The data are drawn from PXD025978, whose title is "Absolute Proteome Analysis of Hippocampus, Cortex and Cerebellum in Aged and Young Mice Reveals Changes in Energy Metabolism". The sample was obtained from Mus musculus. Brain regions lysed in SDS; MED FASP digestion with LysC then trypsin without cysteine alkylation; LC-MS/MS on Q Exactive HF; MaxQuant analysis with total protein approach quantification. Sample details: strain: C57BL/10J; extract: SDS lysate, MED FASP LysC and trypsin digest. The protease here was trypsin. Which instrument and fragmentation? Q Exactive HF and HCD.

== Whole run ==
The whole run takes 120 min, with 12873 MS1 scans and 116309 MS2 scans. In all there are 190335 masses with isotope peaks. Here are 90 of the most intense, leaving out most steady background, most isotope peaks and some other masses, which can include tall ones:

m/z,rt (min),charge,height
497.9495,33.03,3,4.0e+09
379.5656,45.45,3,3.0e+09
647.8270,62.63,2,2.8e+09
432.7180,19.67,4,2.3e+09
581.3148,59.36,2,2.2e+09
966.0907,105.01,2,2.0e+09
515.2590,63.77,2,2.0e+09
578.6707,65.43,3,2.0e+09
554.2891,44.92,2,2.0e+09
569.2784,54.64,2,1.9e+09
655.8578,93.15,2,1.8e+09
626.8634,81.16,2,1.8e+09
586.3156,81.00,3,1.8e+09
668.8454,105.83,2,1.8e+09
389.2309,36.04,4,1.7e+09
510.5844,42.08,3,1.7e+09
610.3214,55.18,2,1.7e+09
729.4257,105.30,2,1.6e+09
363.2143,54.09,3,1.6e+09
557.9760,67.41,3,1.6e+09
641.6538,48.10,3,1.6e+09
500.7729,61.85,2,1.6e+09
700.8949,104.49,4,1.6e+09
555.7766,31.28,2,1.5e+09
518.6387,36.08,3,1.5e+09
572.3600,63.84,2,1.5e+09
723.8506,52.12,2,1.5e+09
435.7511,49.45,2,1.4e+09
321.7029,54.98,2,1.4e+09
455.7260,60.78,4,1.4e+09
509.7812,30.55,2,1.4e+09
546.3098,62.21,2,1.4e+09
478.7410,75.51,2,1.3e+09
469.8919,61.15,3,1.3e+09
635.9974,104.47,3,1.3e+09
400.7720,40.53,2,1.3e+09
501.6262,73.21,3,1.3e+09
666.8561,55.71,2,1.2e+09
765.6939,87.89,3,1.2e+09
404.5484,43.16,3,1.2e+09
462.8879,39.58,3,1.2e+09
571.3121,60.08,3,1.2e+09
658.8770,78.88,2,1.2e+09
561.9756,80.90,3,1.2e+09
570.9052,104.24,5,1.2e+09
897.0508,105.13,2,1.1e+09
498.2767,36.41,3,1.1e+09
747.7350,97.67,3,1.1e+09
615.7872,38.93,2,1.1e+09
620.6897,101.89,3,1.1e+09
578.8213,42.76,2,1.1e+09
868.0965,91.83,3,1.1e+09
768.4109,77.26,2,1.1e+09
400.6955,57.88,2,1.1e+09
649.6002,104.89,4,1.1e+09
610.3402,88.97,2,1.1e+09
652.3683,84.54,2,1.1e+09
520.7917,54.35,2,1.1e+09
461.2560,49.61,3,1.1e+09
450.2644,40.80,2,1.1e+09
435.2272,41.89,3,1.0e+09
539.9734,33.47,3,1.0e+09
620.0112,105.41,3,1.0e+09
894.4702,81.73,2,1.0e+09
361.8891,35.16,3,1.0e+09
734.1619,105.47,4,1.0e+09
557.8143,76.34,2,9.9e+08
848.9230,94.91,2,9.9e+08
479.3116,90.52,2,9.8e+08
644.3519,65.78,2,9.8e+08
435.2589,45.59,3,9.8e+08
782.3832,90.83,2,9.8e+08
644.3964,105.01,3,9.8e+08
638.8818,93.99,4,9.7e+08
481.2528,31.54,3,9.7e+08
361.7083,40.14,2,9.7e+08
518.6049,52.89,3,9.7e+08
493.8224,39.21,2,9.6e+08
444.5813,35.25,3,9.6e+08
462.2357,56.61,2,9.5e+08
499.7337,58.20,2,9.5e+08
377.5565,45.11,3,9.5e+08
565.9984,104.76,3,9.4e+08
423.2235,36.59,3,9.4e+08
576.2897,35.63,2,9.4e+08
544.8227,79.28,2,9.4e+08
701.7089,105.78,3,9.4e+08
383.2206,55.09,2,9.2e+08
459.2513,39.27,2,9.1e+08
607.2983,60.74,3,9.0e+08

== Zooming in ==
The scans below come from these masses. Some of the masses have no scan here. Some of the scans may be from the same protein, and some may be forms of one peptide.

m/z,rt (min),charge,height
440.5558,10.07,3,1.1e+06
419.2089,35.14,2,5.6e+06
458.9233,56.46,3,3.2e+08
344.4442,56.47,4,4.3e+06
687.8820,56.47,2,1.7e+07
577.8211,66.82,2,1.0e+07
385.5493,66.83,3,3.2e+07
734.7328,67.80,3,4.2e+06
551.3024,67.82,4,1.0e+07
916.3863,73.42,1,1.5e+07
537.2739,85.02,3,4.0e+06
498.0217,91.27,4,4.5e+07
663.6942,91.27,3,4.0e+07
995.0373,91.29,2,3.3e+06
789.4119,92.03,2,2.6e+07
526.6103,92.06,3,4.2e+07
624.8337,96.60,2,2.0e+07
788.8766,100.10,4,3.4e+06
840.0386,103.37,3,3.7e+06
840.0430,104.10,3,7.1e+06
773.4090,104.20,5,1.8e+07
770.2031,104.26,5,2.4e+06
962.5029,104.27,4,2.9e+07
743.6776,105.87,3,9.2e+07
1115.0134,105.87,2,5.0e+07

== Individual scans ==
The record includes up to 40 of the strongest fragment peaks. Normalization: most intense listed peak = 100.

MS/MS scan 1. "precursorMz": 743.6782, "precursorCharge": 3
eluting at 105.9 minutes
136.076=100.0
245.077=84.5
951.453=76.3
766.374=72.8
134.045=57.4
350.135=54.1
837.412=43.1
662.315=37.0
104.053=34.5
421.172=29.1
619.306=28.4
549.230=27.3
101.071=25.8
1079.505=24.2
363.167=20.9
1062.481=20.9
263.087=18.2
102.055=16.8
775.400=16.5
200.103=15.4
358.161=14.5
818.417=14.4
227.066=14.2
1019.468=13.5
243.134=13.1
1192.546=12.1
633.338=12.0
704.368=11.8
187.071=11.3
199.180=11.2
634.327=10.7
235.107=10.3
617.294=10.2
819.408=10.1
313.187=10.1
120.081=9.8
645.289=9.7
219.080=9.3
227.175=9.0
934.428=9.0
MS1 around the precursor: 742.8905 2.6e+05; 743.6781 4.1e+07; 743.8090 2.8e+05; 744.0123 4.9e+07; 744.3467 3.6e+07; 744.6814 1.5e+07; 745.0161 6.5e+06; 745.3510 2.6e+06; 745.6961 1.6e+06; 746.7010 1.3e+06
Sequence: ADYAQLLEDMQNAFRSLED - 0.99
Source protein: V-type proton ATPase catalytic subunit A (Atp6v1a, P50516)
Marked peaks: 134.045: y1 | 263.087: y2 | 619.306: y5 | 766.374: y6 | 837.412: y7 | 951.453: y8 | 1079.505: y9 | 187.071: b2 | 350.135: b3 | 421.172: b4 | 549.230: b5 | 662.315: b6 | 775.400: b7 | 1019.468: b9 | 245.077: y2-H2O | 358.161: y3-H2O | 934.428: y8-NH3 | 1062.481: y9-NH3 | 1192.546: y10-H2O | 645.289: b6-NH3 | 199.180: internal LL-CO | 200.103: internal AQ | 227.175: internal LL | 235.107: internal YA | 243.134: internal LE | 313.187: internal AQL | 363.167: internal YAQ | 101.071: Q immonium | 102.055: E immonium | 104.053: M immonium | 120.081: F immonium | 136.076: Y immonium

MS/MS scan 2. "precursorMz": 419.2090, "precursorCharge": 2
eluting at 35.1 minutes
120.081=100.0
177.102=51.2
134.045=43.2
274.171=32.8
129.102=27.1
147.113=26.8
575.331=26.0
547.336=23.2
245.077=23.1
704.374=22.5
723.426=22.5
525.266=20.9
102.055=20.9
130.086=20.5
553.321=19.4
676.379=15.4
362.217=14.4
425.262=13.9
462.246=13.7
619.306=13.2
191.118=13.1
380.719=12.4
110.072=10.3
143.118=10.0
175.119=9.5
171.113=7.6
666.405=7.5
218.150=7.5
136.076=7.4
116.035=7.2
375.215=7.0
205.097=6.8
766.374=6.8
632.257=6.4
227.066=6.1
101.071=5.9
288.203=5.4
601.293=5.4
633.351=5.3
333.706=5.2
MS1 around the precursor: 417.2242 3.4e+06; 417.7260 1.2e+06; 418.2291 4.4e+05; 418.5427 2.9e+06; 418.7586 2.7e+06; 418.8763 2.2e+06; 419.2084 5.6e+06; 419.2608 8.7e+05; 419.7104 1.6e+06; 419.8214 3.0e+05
Relative to scan 1, the neutral mass is about 1391.61 Da lighter. Shared peaks include that scan's y1, y5 and y6.
Sequence: AFRSLED - 0.99
Source protein: V-type proton ATPase catalytic subunit A (Atp6v1a, P50516)
Marked peaks: 134.045: y1 | 619.306: y5 | 766.374: y6 | 375.215: b3 | 462.246: b4 | 575.331: b5 | 704.374: b6 | 116.035: y1-H2O | 245.077: y2-H2O | 601.293: y5-H2O | 191.118: a2 | 547.336: a5 | 676.379: a6 | 102.055: E immonium | 120.081: F immonium

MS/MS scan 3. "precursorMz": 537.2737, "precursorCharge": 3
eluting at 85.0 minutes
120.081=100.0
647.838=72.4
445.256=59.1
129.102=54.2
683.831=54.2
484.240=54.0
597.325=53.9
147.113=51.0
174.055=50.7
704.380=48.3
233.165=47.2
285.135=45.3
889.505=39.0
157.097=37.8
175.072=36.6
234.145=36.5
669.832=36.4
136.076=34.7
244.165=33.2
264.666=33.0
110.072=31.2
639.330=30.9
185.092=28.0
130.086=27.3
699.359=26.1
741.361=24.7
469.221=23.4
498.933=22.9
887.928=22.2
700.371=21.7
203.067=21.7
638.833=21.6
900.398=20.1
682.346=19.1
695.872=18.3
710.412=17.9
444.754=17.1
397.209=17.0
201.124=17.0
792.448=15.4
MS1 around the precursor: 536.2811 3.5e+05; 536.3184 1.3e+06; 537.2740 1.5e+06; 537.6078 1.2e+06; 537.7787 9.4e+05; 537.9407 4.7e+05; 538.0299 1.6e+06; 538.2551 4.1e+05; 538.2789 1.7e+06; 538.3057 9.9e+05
Sequence: HFPSVNW(diox)LISYSK - 0.85 / none of these - 0.15
Source protein: V-type proton ATPase catalytic subunit A (Atp6v1a, P50516)
Marked peaks: 147.113: y1 | 234.145: y2 | 397.209: y3 | 484.240: y4 | 597.325: y5 | 710.412: y6 | 285.135: b2 | 469.221: b4 | 900.398: b7 | 129.102: y1-H2O | 130.086: y1-NH3 | 110.072: H immonium | 120.081: F immonium | 136.076: Y immonium

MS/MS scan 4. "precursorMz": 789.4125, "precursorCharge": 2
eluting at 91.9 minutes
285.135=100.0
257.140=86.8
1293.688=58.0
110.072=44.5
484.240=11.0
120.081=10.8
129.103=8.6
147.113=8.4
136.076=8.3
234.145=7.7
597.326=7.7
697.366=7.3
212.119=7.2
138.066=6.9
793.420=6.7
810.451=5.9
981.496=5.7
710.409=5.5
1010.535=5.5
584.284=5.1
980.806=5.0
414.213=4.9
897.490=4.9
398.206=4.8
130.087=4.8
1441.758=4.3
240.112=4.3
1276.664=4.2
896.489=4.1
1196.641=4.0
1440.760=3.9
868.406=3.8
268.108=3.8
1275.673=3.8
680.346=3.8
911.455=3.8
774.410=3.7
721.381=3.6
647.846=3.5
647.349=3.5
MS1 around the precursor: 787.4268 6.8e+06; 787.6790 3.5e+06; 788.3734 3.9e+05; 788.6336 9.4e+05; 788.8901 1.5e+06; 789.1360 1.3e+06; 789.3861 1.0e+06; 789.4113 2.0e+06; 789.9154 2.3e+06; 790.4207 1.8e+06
Against scan 3, the neutral mass is about 31.99 Da lighter. The peaks in common include scan 3's b2, y1, y2, y4, y5 and y6. Moved by the same mass: scan 3's b7 to 868.406.
Sequence: HFPSVNWLISYSK - 0.99
Source protein: V-type proton ATPase catalytic subunit A (Atp6v1a, P50516)
Marked peaks: 147.113: y1 | 234.145: y2 | 484.240: y4 | 597.326: y5 | 710.409: y6 | 896.489: y7 | 1010.535: y8 | 1196.641: y10 | 1293.688: y11 | 647.349: y11²⁺ | 1440.760: y12 | 285.135: b2 | 868.406: b7 | 981.496: b8 | 129.103: y1-H2O | 130.087: y1-NH3 | 1275.673: y11-H2O | 1276.664: y11-NH3 | 257.140: a2 | 398.206: internal PSVN | 414.213: internal NWL | 584.284: internal PSVNW | 697.366: internal PSVNWL | 110.072: H immonium | 120.081: F immonium | 136.076: Y immonium | 647.846: y11²⁺ 13C | 1441.758: y12 13C

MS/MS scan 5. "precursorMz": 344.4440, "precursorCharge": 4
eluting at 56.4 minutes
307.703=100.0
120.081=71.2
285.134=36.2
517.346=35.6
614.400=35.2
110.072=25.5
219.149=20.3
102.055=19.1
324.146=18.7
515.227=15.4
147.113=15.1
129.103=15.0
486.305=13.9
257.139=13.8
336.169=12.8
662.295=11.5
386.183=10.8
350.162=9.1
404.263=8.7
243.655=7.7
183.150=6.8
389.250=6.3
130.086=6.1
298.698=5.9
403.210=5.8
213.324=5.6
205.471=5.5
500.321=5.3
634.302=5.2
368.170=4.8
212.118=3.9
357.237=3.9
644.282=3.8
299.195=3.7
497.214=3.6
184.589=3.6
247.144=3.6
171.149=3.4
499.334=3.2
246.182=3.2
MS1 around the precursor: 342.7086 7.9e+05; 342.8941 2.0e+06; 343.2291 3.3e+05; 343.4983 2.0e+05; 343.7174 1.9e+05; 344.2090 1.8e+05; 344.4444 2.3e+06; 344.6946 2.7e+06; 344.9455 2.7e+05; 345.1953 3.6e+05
Sequence: HFTEFVPLRTK - 0.99
Source protein: V-type proton ATPase catalytic subunit A (Atp6v1a, P50516)
Marked peaks: 147.113: y1 | 404.263: y3 | 517.346: y4 | 614.400: y5 | 307.703: y5²⁺ | 205.471: y5³⁺ | 357.237: y6²⁺ | 285.134: b2 | 386.183: b3 | 515.227: b4 | 662.295: b5 | 129.103: y1-H2O | 130.086: y1-NH3 | 499.334: y4-H2O | 500.321: y4-NH3 | 298.698: y5-H2O²⁺ | 368.170: b3-H2O | 184.589: b3-H2O²⁺ | 497.214: b4-H2O | 644.282: b5-H2O | 257.139: a2 | 634.302: a5 | 219.149: internal FV-CO | 247.144: internal FV | 102.055: E immonium | 110.072: H immonium | 120.081: F immonium

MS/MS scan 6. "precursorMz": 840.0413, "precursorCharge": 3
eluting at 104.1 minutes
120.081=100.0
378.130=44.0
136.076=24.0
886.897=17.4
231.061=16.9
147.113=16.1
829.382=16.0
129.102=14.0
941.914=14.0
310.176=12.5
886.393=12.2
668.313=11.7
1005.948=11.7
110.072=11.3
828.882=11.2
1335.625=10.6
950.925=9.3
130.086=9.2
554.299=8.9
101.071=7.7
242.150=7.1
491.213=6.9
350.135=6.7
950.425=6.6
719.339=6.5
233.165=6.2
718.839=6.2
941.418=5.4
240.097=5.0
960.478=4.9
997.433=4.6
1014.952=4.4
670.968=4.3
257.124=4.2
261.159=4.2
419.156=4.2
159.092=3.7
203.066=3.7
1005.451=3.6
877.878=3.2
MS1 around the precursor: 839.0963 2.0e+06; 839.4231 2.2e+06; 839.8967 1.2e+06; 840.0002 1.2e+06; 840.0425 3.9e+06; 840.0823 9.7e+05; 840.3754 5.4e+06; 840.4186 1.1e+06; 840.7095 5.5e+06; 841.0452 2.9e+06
Sequence: DDFLQQN(deam)GYTPYDRFCPFYK - 0.98
Source protein: V-type proton ATPase catalytic subunit A (Atp6v1a, P50516)
Marked peaks: 147.113: y1 | 310.176: y2 | 554.299: y4 | 960.478: y7 | 1335.625: y10 | 668.313: y10²⁺ | 718.839: y11²⁺ | 828.882: y13²⁺ | 886.393: y14²⁺ | 950.425: y15²⁺ | 231.061: b2 | 378.130: b3 | 491.213: b4 | 129.102: y1-H2O | 130.086: y1-NH3 | 877.878: y14-NH3²⁺ | 941.418: y15-H2O²⁺ | 941.914: y15-NH3²⁺ | 1005.451: y16-H2O²⁺ | 1005.948: y16-NH3²⁺ | 203.066: a2 | 350.135: a3 | 233.165: internal FL-CO | 242.150: internal LQ | 257.124: internal QQ | 261.159: internal FL | 101.071: Q immonium | 120.081: F immonium | 136.076: Y immonium | 719.339: y11²⁺ 13C | 829.382: y13²⁺ 13C | 886.897: y14²⁺ 13C | 950.925: y15²⁺ 13C

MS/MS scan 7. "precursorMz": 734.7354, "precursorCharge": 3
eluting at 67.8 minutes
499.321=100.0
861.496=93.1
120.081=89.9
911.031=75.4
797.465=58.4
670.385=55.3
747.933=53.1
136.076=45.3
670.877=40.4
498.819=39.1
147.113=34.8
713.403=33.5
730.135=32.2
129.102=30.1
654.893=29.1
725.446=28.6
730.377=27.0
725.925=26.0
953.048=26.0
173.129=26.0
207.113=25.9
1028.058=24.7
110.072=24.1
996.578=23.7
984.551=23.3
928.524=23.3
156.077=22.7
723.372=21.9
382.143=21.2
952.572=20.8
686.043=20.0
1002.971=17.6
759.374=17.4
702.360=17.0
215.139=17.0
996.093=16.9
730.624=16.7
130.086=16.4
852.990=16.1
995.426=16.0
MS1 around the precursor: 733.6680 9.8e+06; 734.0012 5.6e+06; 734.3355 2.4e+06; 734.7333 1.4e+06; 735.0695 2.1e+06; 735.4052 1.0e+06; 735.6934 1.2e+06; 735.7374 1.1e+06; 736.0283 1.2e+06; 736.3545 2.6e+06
Sequence: FSM(ox)VQVWPVRQVRPVTEK - 0.90
Source protein: V-type proton ATPase catalytic subunit A (Atp6v1a, P50516)
Marked peaks: 147.113: y1 | 654.893: y11²⁺ | 747.933: y12²⁺ | 797.465: y13²⁺ | 861.496: y14²⁺ | 911.031: y15²⁺ | 984.551: y16²⁺ | 1028.058: y17²⁺ | 382.143: b3 | 129.102: y1-H2O | 130.086: y1-NH3 | 852.990: y14-NH3²⁺ | 207.113: a2 | 713.403: precursor-CH4SO³⁺ | 120.081: F immonium

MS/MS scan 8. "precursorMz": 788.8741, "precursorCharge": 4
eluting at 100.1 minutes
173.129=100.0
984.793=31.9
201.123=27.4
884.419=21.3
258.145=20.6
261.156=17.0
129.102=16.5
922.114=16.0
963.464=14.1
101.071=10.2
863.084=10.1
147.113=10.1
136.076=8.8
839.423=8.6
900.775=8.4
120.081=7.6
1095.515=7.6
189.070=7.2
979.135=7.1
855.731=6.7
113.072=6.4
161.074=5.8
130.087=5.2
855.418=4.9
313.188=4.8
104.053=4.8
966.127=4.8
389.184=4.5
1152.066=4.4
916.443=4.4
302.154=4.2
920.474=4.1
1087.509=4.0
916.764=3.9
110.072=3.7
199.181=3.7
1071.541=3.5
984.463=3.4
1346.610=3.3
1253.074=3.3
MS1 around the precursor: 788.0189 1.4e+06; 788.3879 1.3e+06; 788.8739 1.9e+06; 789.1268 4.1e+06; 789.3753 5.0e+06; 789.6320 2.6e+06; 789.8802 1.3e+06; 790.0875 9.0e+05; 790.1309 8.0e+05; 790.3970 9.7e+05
Sequence: TVGMLSNM(ox)ISFYDMARRAVETTAQSDNK - 0.85 / TVGM(ox)LSNMISFYDMARRAVETTAQSDNK - 0.05
Same sequence; the site is what is uncertain.
Source protein: V-type proton ATPase catalytic subunit A (Atp6v1a, P50516)
Marked peaks for the leading candidate: 147.113: y1 | 261.156: y2 | 839.423: y15²⁺ | 1095.515: y19²⁺ | 1152.066: y20²⁺ | 884.419: y23³⁺ | 922.114: y24³⁺ | 984.793: y26³⁺ | 201.123: b2 | 258.145: b3 | 389.184: b4 | 963.464: b9 | 129.102: y1-H2O | 130.087: y1-NH3 | 173.129: a2 | 161.074: internal GM-CO | 189.070: internal GM | 302.154: internal GML | 101.071: Q immonium | 104.053: M immonium | 120.081: F immonium | 136.076: Y immonium

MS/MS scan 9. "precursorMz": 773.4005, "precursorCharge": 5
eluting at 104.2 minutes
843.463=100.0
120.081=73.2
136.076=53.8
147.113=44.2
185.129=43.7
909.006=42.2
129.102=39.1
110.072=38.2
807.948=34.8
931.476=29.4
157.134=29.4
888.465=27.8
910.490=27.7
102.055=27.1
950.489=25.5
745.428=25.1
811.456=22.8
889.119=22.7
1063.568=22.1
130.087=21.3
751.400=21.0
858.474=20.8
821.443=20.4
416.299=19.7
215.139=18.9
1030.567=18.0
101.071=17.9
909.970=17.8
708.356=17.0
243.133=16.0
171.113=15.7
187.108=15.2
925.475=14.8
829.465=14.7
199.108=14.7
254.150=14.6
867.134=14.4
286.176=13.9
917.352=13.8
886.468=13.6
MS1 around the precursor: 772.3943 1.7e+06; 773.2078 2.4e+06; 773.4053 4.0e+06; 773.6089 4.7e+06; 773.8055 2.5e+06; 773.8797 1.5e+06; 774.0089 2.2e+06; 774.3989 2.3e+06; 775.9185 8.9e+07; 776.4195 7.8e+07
Sequence: IM(ox)LPPRNRGSVTYIAPPGNYDASDVVLELEFEGVK - 0.60 / none of these - 0.40
Source protein: V-type proton ATPase catalytic subunit A (Atp6v1a, P50516), if the peptide is right
Marked peaks: 147.113: y1 | 708.356: y6 | 821.443: y7 | 950.489: y8 | 1063.568: y9 | 751.400: b13²⁺ | 807.948: b14²⁺ | 843.463: b15²⁺ | 129.102: y1-H2O | 130.087: y1-NH3 | 286.176: y3-NH3 | 157.134: internal IA-CO | 185.129: internal IA | 187.108: internal SV | 215.139: internal LE-CO | 243.133: internal LE | 102.055: E immonium | 120.081: F immonium | 136.076: Y immonium

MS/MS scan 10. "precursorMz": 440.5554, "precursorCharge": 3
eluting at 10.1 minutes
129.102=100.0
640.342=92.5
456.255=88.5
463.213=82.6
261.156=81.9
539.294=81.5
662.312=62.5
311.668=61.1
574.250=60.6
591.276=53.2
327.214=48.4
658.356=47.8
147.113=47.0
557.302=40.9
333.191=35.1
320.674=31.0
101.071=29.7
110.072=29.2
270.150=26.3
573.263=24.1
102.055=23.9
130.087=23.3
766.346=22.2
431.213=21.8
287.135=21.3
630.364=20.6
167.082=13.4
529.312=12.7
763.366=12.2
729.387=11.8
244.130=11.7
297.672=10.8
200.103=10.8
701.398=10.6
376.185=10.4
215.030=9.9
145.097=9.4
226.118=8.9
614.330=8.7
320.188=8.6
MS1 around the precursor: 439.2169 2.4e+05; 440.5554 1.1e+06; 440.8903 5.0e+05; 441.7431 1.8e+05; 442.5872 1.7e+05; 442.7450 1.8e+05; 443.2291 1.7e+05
Sequence: RAVETTAQSDNK - 0.99
Source protein: V-type proton ATPase catalytic subunit A (Atp6v1a, P50516)
Marked peaks: 147.113: y1 | 261.156: y2 | 376.185: y3 | 463.213: y4 | 591.276: y5 | 662.312: y6 | 763.366: y7 | 327.214: b3 | 456.255: b4 | 557.302: b5 | 658.356: b6 | 729.387: b7 | 129.102: y1-H2O | 130.087: y1-NH3 | 244.130: y2-NH3 | 573.263: y5-H2O | 574.250: y5-NH3 | 287.135: y5-H2O²⁺ | 539.294: b5-H2O | 270.150: b5-H2O²⁺ | 640.342: b6-H2O | 320.674: b6-H2O²⁺ | 529.312: a5 | 701.398: a7 | 200.103: internal AQ | 431.213: internal VETT | 101.071: Q immonium | 102.055: E immonium

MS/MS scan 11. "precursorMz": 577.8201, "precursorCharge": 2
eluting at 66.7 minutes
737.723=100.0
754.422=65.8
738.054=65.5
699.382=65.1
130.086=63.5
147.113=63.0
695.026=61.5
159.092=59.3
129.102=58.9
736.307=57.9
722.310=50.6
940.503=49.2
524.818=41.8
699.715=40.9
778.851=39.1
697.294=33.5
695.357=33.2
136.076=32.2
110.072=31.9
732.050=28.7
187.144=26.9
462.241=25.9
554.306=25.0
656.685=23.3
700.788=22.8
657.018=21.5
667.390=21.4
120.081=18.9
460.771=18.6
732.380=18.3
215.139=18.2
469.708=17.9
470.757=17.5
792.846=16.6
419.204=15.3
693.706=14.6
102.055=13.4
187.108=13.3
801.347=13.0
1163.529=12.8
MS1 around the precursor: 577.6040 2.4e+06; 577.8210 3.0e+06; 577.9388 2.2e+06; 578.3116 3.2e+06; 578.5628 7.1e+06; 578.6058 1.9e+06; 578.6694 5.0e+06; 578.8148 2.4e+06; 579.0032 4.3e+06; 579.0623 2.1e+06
Sequence: ITWSIIREH - 0.99
Source protein: V-type proton ATPase catalytic subunit A (Atp6v1a, P50516)
Marked peaks: 554.306: y4 | 667.390: y5 | 754.422: y6 | 940.503: y7 | 470.757: y7²⁺ | 215.139: b2 | 462.241: y7-NH3²⁺ | 187.144: a2 | 102.055: E immonium | 110.072: H immonium | 159.092: W immonium

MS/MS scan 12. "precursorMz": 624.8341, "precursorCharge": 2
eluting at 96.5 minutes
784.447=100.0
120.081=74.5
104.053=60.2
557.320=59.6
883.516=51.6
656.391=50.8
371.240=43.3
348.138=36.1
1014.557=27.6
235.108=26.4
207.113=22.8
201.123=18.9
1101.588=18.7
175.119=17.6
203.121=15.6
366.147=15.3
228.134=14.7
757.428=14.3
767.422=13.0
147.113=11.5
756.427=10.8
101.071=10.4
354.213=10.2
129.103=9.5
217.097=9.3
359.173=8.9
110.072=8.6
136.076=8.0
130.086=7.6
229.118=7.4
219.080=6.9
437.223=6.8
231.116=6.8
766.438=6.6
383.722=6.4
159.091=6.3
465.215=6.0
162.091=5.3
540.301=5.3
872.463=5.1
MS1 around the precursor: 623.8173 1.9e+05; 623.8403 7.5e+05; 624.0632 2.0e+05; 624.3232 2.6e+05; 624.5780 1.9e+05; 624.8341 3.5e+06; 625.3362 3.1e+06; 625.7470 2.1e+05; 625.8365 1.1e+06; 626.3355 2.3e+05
Sequence: FSMVQVWPVR - 0.99
Source protein: V-type proton ATPase catalytic subunit A (Atp6v1a, P50516)
Marked peaks: 175.119: y1 | 371.240: y3 | 557.320: y4 | 656.391: y5 | 784.447: y6 | 883.516: y7 | 1014.557: y8 | 1101.588: y9 | 235.108: b2 | 366.147: b3 | 465.215: b4 | 354.213: y3-NH3 | 767.422: y6-NH3 | 217.097: b2-H2O | 348.138: b3-H2O | 207.113: a2 | 437.223: a4 | 203.121: internal MV-CO | 219.080: internal SM | 228.134: internal VQ | 231.116: internal MV | 359.173: internal MVQ | 101.071: Q immonium | 104.053: M immonium | 120.081: F immonium | 159.091: W immonium

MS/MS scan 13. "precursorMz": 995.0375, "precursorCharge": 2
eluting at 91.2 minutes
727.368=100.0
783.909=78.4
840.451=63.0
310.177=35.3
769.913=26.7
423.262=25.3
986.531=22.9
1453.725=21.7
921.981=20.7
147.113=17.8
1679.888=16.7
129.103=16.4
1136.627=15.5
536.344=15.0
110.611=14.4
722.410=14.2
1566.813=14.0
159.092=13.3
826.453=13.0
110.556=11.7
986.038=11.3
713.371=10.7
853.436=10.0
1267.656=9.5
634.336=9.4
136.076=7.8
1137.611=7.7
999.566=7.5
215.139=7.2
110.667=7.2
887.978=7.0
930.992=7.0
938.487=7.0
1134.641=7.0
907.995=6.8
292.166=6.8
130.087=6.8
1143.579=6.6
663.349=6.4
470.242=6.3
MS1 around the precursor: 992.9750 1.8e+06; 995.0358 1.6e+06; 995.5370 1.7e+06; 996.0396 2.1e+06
Sequence: ITWSIIREHMGEILYK - 0.99
Source protein: V-type proton ATPase catalytic subunit A (Atp6v1a, P50516)
Marked peaks: 147.113: y1 | 310.177: y2 | 423.262: y3 | 536.344: y4 | 722.410: y6 | 887.978: y14²⁺ | 938.487: y15²⁺ | 215.139: b2 | 999.566: b8 | 1136.627: b9 | 1267.656: b10 | 634.336: b10²⁺ | 1453.725: b12 | 727.368: b12²⁺ | 1566.813: b13 | 783.909: b13²⁺ | 1679.888: b14 | 840.451: b14²⁺ | 921.981: b15²⁺ | 129.103: y1-H2O | 130.087: y1-NH3 | 292.166: y2-H2O | 470.242: b4-H2O | 986.038: precursor-H2O²⁺ | 986.531: precursor-NH3²⁺ | 136.076: Y immonium | 159.092: W immonium

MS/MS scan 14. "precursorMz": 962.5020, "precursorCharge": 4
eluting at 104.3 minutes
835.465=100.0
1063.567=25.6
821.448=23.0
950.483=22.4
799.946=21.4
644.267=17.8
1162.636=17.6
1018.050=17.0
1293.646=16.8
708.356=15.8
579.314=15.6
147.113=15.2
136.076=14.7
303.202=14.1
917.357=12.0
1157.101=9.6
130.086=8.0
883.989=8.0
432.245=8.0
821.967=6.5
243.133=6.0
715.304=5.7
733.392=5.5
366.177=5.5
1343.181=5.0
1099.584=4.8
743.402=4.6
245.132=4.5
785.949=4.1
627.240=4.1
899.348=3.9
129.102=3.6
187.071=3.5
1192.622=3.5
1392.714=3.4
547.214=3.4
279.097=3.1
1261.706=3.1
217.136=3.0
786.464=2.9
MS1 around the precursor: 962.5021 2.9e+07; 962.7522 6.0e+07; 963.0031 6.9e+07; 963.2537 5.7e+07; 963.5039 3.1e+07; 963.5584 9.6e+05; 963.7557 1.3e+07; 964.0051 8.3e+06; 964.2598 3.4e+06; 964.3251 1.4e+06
Sequence: IMLPPRNRGSVTYIAPPGNYDASDVVLELEFEGVK - 0.99
Source protein: V-type proton ATPase catalytic subunit A (Atp6v1a, P50516)
Marked peaks: 147.113: y1 | 303.202: y3 | 432.245: y4 | 579.314: y5 | 708.356: y6 | 821.448: y7 | 950.483: y8 | 1063.567: y9 | 1162.636: y10 | 1261.706: y11 | 245.132: b2 | 743.402: b13²⁺ | 799.946: b14²⁺ | 835.465: b15²⁺ | 883.989: b16²⁺ | 1018.050: b19²⁺ | 1099.584: b20²⁺ | 733.392: b20³⁺ | 1157.101: b21²⁺ | 1192.622: b22²⁺ | 1293.646: b24²⁺ | 1343.181: b25²⁺ | 1392.714: b26²⁺ | 129.102: y1-H2O | 130.086: y1-NH3 | 217.136: a2 | 187.071: internal DA | 243.133: internal LE | 279.097: internal YD | 366.177: internal PPGN | 547.214: internal PGNYD | 644.267: internal PPGNYD | 136.076: Y immonium

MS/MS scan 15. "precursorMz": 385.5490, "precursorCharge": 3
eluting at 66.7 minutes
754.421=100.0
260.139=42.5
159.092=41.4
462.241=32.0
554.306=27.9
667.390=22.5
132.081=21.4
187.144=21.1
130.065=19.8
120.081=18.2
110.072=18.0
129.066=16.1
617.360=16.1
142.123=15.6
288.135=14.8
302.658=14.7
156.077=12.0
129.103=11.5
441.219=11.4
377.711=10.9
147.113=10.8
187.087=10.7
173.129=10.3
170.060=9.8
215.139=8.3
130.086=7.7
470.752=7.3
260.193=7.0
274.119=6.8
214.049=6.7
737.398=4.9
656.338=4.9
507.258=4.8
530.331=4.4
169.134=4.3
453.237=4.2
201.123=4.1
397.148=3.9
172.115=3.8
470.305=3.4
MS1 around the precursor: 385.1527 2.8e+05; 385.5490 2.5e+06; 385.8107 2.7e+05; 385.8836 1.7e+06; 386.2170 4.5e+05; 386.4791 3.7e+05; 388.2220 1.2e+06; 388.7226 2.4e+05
The same neutral mass as scan 11, in a different charge state and at about the same time. The peaks in common include that scan's b2, y4, y5, y6 and y7²⁺.
Sequence: ITWSIIREH - 0.99
Source protein: V-type proton ATPase catalytic subunit A (Atp6v1a, P50516)
Marked peaks: 156.077: y1 | 441.219: y3 | 554.306: y4 | 667.390: y5 | 754.421: y6 | 377.711: y6²⁺ | 470.752: y7²⁺ | 215.139: b2 | 737.398: y6-NH3 | 462.241: y7-NH3²⁺ | 187.144: a2 | 173.129: internal SI-CO | 201.123: internal SI | 260.139: internal TW-CO | 274.119: internal WS | 288.135: internal TW | 470.305: internal SIIR | 110.072: H immonium | 159.092: W immonium

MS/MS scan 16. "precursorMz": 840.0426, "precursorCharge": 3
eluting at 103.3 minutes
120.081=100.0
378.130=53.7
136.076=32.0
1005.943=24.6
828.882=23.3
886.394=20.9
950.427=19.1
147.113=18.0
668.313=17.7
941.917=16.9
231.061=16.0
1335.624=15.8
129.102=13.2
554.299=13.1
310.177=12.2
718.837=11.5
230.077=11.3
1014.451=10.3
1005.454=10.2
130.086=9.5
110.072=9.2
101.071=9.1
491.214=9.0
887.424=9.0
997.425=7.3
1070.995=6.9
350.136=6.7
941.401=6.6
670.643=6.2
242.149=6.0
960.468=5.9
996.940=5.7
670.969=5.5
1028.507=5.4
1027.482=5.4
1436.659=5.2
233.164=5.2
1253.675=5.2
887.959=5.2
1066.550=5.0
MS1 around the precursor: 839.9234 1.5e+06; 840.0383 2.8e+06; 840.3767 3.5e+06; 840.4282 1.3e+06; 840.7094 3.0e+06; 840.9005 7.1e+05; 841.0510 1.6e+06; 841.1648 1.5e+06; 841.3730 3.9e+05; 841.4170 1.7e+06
Same precursor as scan 6. The peaks in common include scan 6's y4, y7, y10, y10²⁺, y11²⁺, y13²⁺, y14²⁺ and y15²⁺.
Sequence: DDFLQQN(deam)GYTPYDRFCPFYK - 0.99
Source protein: V-type proton ATPase catalytic subunit A (Atp6v1a, P50516)
Marked peaks: 147.113: y1 | 310.177: y2 | 554.299: y4 | 960.468: y7 | 1335.624: y10 | 668.313: y10²⁺ | 1436.659: y11 | 718.837: y11²⁺ | 828.882: y13²⁺ | 886.394: y14²⁺ | 950.427: y15²⁺ | 1014.451: y16²⁺ | 1070.995: y17²⁺ | 231.061: b2 | 378.130: b3 | 491.214: b4 | 129.102: y1-H2O | 130.086: y1-NH3 | 941.917: y15-NH3²⁺ | 1005.454: y16-H2O²⁺ | 1005.943: y16-NH3²⁺ | 350.136: a3 | 242.149: internal LQ | 101.071: Q immonium | 120.081: F immonium | 136.076: Y immonium

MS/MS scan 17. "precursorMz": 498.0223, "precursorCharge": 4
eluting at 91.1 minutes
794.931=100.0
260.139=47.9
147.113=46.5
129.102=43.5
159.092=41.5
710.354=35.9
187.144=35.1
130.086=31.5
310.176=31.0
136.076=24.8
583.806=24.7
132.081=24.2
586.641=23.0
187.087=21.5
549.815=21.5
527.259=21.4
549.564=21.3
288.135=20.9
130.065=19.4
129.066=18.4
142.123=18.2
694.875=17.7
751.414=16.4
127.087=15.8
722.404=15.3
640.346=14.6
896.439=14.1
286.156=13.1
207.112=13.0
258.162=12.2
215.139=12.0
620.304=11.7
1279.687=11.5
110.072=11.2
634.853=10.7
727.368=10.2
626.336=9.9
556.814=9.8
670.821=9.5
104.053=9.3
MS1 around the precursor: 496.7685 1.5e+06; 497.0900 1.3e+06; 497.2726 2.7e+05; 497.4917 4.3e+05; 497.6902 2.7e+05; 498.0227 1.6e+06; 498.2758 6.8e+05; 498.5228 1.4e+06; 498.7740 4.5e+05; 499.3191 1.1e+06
The same neutral mass as scan 13, at another charge and at about the same time. Shared peaks include scan 13's b2, b12²⁺, y1, y2 and y6.
Sequence: ITWSIIREHMGEILYK - 0.99
Source protein: V-type proton ATPase catalytic subunit A (Atp6v1a, P50516)
Marked peaks: 147.113: y1 | 310.176: y2 | 722.404: y6 | 694.875: y11²⁺ | 751.414: y12²⁺ | 794.931: y13²⁺ | 215.139: b2 | 727.368: b12²⁺ | 129.102: y1-H2O | 130.086: y1-NH3 | 187.144: a2 | 260.139: internal TW-CO | 288.135: internal TW | 104.053: M immonium | 110.072: H immonium | 136.076: Y immonium | 159.092: W immonium

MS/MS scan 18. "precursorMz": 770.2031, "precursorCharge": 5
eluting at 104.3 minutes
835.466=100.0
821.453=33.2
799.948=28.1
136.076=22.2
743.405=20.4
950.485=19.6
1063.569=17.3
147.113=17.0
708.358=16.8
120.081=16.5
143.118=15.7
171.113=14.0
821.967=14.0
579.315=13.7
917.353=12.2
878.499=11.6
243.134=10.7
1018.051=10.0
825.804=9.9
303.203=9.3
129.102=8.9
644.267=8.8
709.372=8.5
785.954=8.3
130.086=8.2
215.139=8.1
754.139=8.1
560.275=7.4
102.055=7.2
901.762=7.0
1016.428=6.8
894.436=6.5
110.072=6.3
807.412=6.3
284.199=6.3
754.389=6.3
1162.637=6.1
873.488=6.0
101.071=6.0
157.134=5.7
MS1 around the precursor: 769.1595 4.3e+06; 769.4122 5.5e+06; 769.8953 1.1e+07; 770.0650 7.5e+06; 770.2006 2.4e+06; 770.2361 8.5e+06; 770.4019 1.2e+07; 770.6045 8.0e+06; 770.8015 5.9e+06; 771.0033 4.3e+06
Same neutral mass as scan 14, in a different charge state and at about the same time. The peaks in common include scan 14's b19²⁺, y1, y3, y5, y6, y8, y9 and y10.
Sequence: IMLPPRNRGSVTYIAPPGNYDASDVVLELEFEGVK - 0.90
Source protein: V-type proton ATPase catalytic subunit A (Atp6v1a, P50516)
Marked peaks: 147.113: y1 | 303.203: y3 | 579.315: y5 | 708.358: y6 | 950.485: y8 | 1063.569: y9 | 1162.637: y10 | 743.405: b13²⁺ | 799.948: b14²⁺ | 835.466: b15²⁺ | 1018.051: b19²⁺ | 129.102: y1-H2O | 130.086: y1-NH3 | 215.139: internal LE-CO | 243.134: internal LE | 644.267: internal PPGNYD | 102.055: E immonium | 120.081: F immonium | 136.076: Y immonium

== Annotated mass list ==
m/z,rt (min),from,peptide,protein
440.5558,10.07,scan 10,RAVETTAQSDNK,Atp6v1a
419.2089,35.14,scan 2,AFRSLED,Atp6v1a
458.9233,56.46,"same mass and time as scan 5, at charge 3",HFTEFVPLRTK,Atp6v1a
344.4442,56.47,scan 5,HFTEFVPLRTK,Atp6v1a
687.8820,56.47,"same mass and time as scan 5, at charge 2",HFTEFVPLRTK,Atp6v1a
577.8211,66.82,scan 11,ITWSIIREH,Atp6v1a
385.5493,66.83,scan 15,ITWSIIREH,Atp6v1a
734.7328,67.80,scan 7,FSM(ox)VQVWPVRQVRPVTEK,Atp6v1a
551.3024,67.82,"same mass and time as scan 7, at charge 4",FSM(ox)VQVWPVRQVRPVTEK,Atp6v1a
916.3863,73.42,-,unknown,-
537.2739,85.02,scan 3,HFPSVNW(diox)LISYSK,Atp6v1a
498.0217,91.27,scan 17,ITWSIIREHMGEILYK,Atp6v1a
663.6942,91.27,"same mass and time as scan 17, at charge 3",ITWSIIREHMGEILYK,Atp6v1a
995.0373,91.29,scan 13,ITWSIIREHMGEILYK,Atp6v1a
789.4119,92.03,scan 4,HFPSVNWLISYSK,Atp6v1a
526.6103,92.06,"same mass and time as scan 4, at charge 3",HFPSVNWLISYSK,Atp6v1a
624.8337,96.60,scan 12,FSMVQVWPVR,Atp6v1a
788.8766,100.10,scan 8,TVGMLSNM(ox)ISFYDMARRAVETTAQSDNK (site uncertain),Atp6v1a
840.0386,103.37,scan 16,DDFLQQN(deam)GYTPYDRFCPFYK,Atp6v1a
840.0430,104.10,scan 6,DDFLQQN(deam)GYTPYDRFCPFYK,Atp6v1a
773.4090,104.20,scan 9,IM(ox)LPPRNRGSVTYIAPPGNYDASDVVLELEFEGVK (uncertain),"Atp6v1a, if the peptide is right"
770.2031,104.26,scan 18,IMLPPRNRGSVTYIAPPGNYDASDVVLELEFEGVK,Atp6v1a
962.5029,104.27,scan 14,IMLPPRNRGSVTYIAPPGNYDASDVVLELEFEGVK,Atp6v1a
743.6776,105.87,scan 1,ADYAQLLEDMQNAFRSLED,Atp6v1a
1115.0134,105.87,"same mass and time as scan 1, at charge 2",ADYAQLLEDMQNAFRSLED,Atp6v1a

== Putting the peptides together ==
- Scans 1, 2, 3, 4, 5, 6, 7, 8, 10, 11, 12, 13, 14, 15, 16, 17 and 18: 12 peptides of V-type proton ATPase catalytic subunit A (Atp6v1a, P50516). These scans cover residues 166-200, 203-220, 444-456, 468-478, 517-580 and 599-617 of its 617 residues. Scan 9 may belong here too.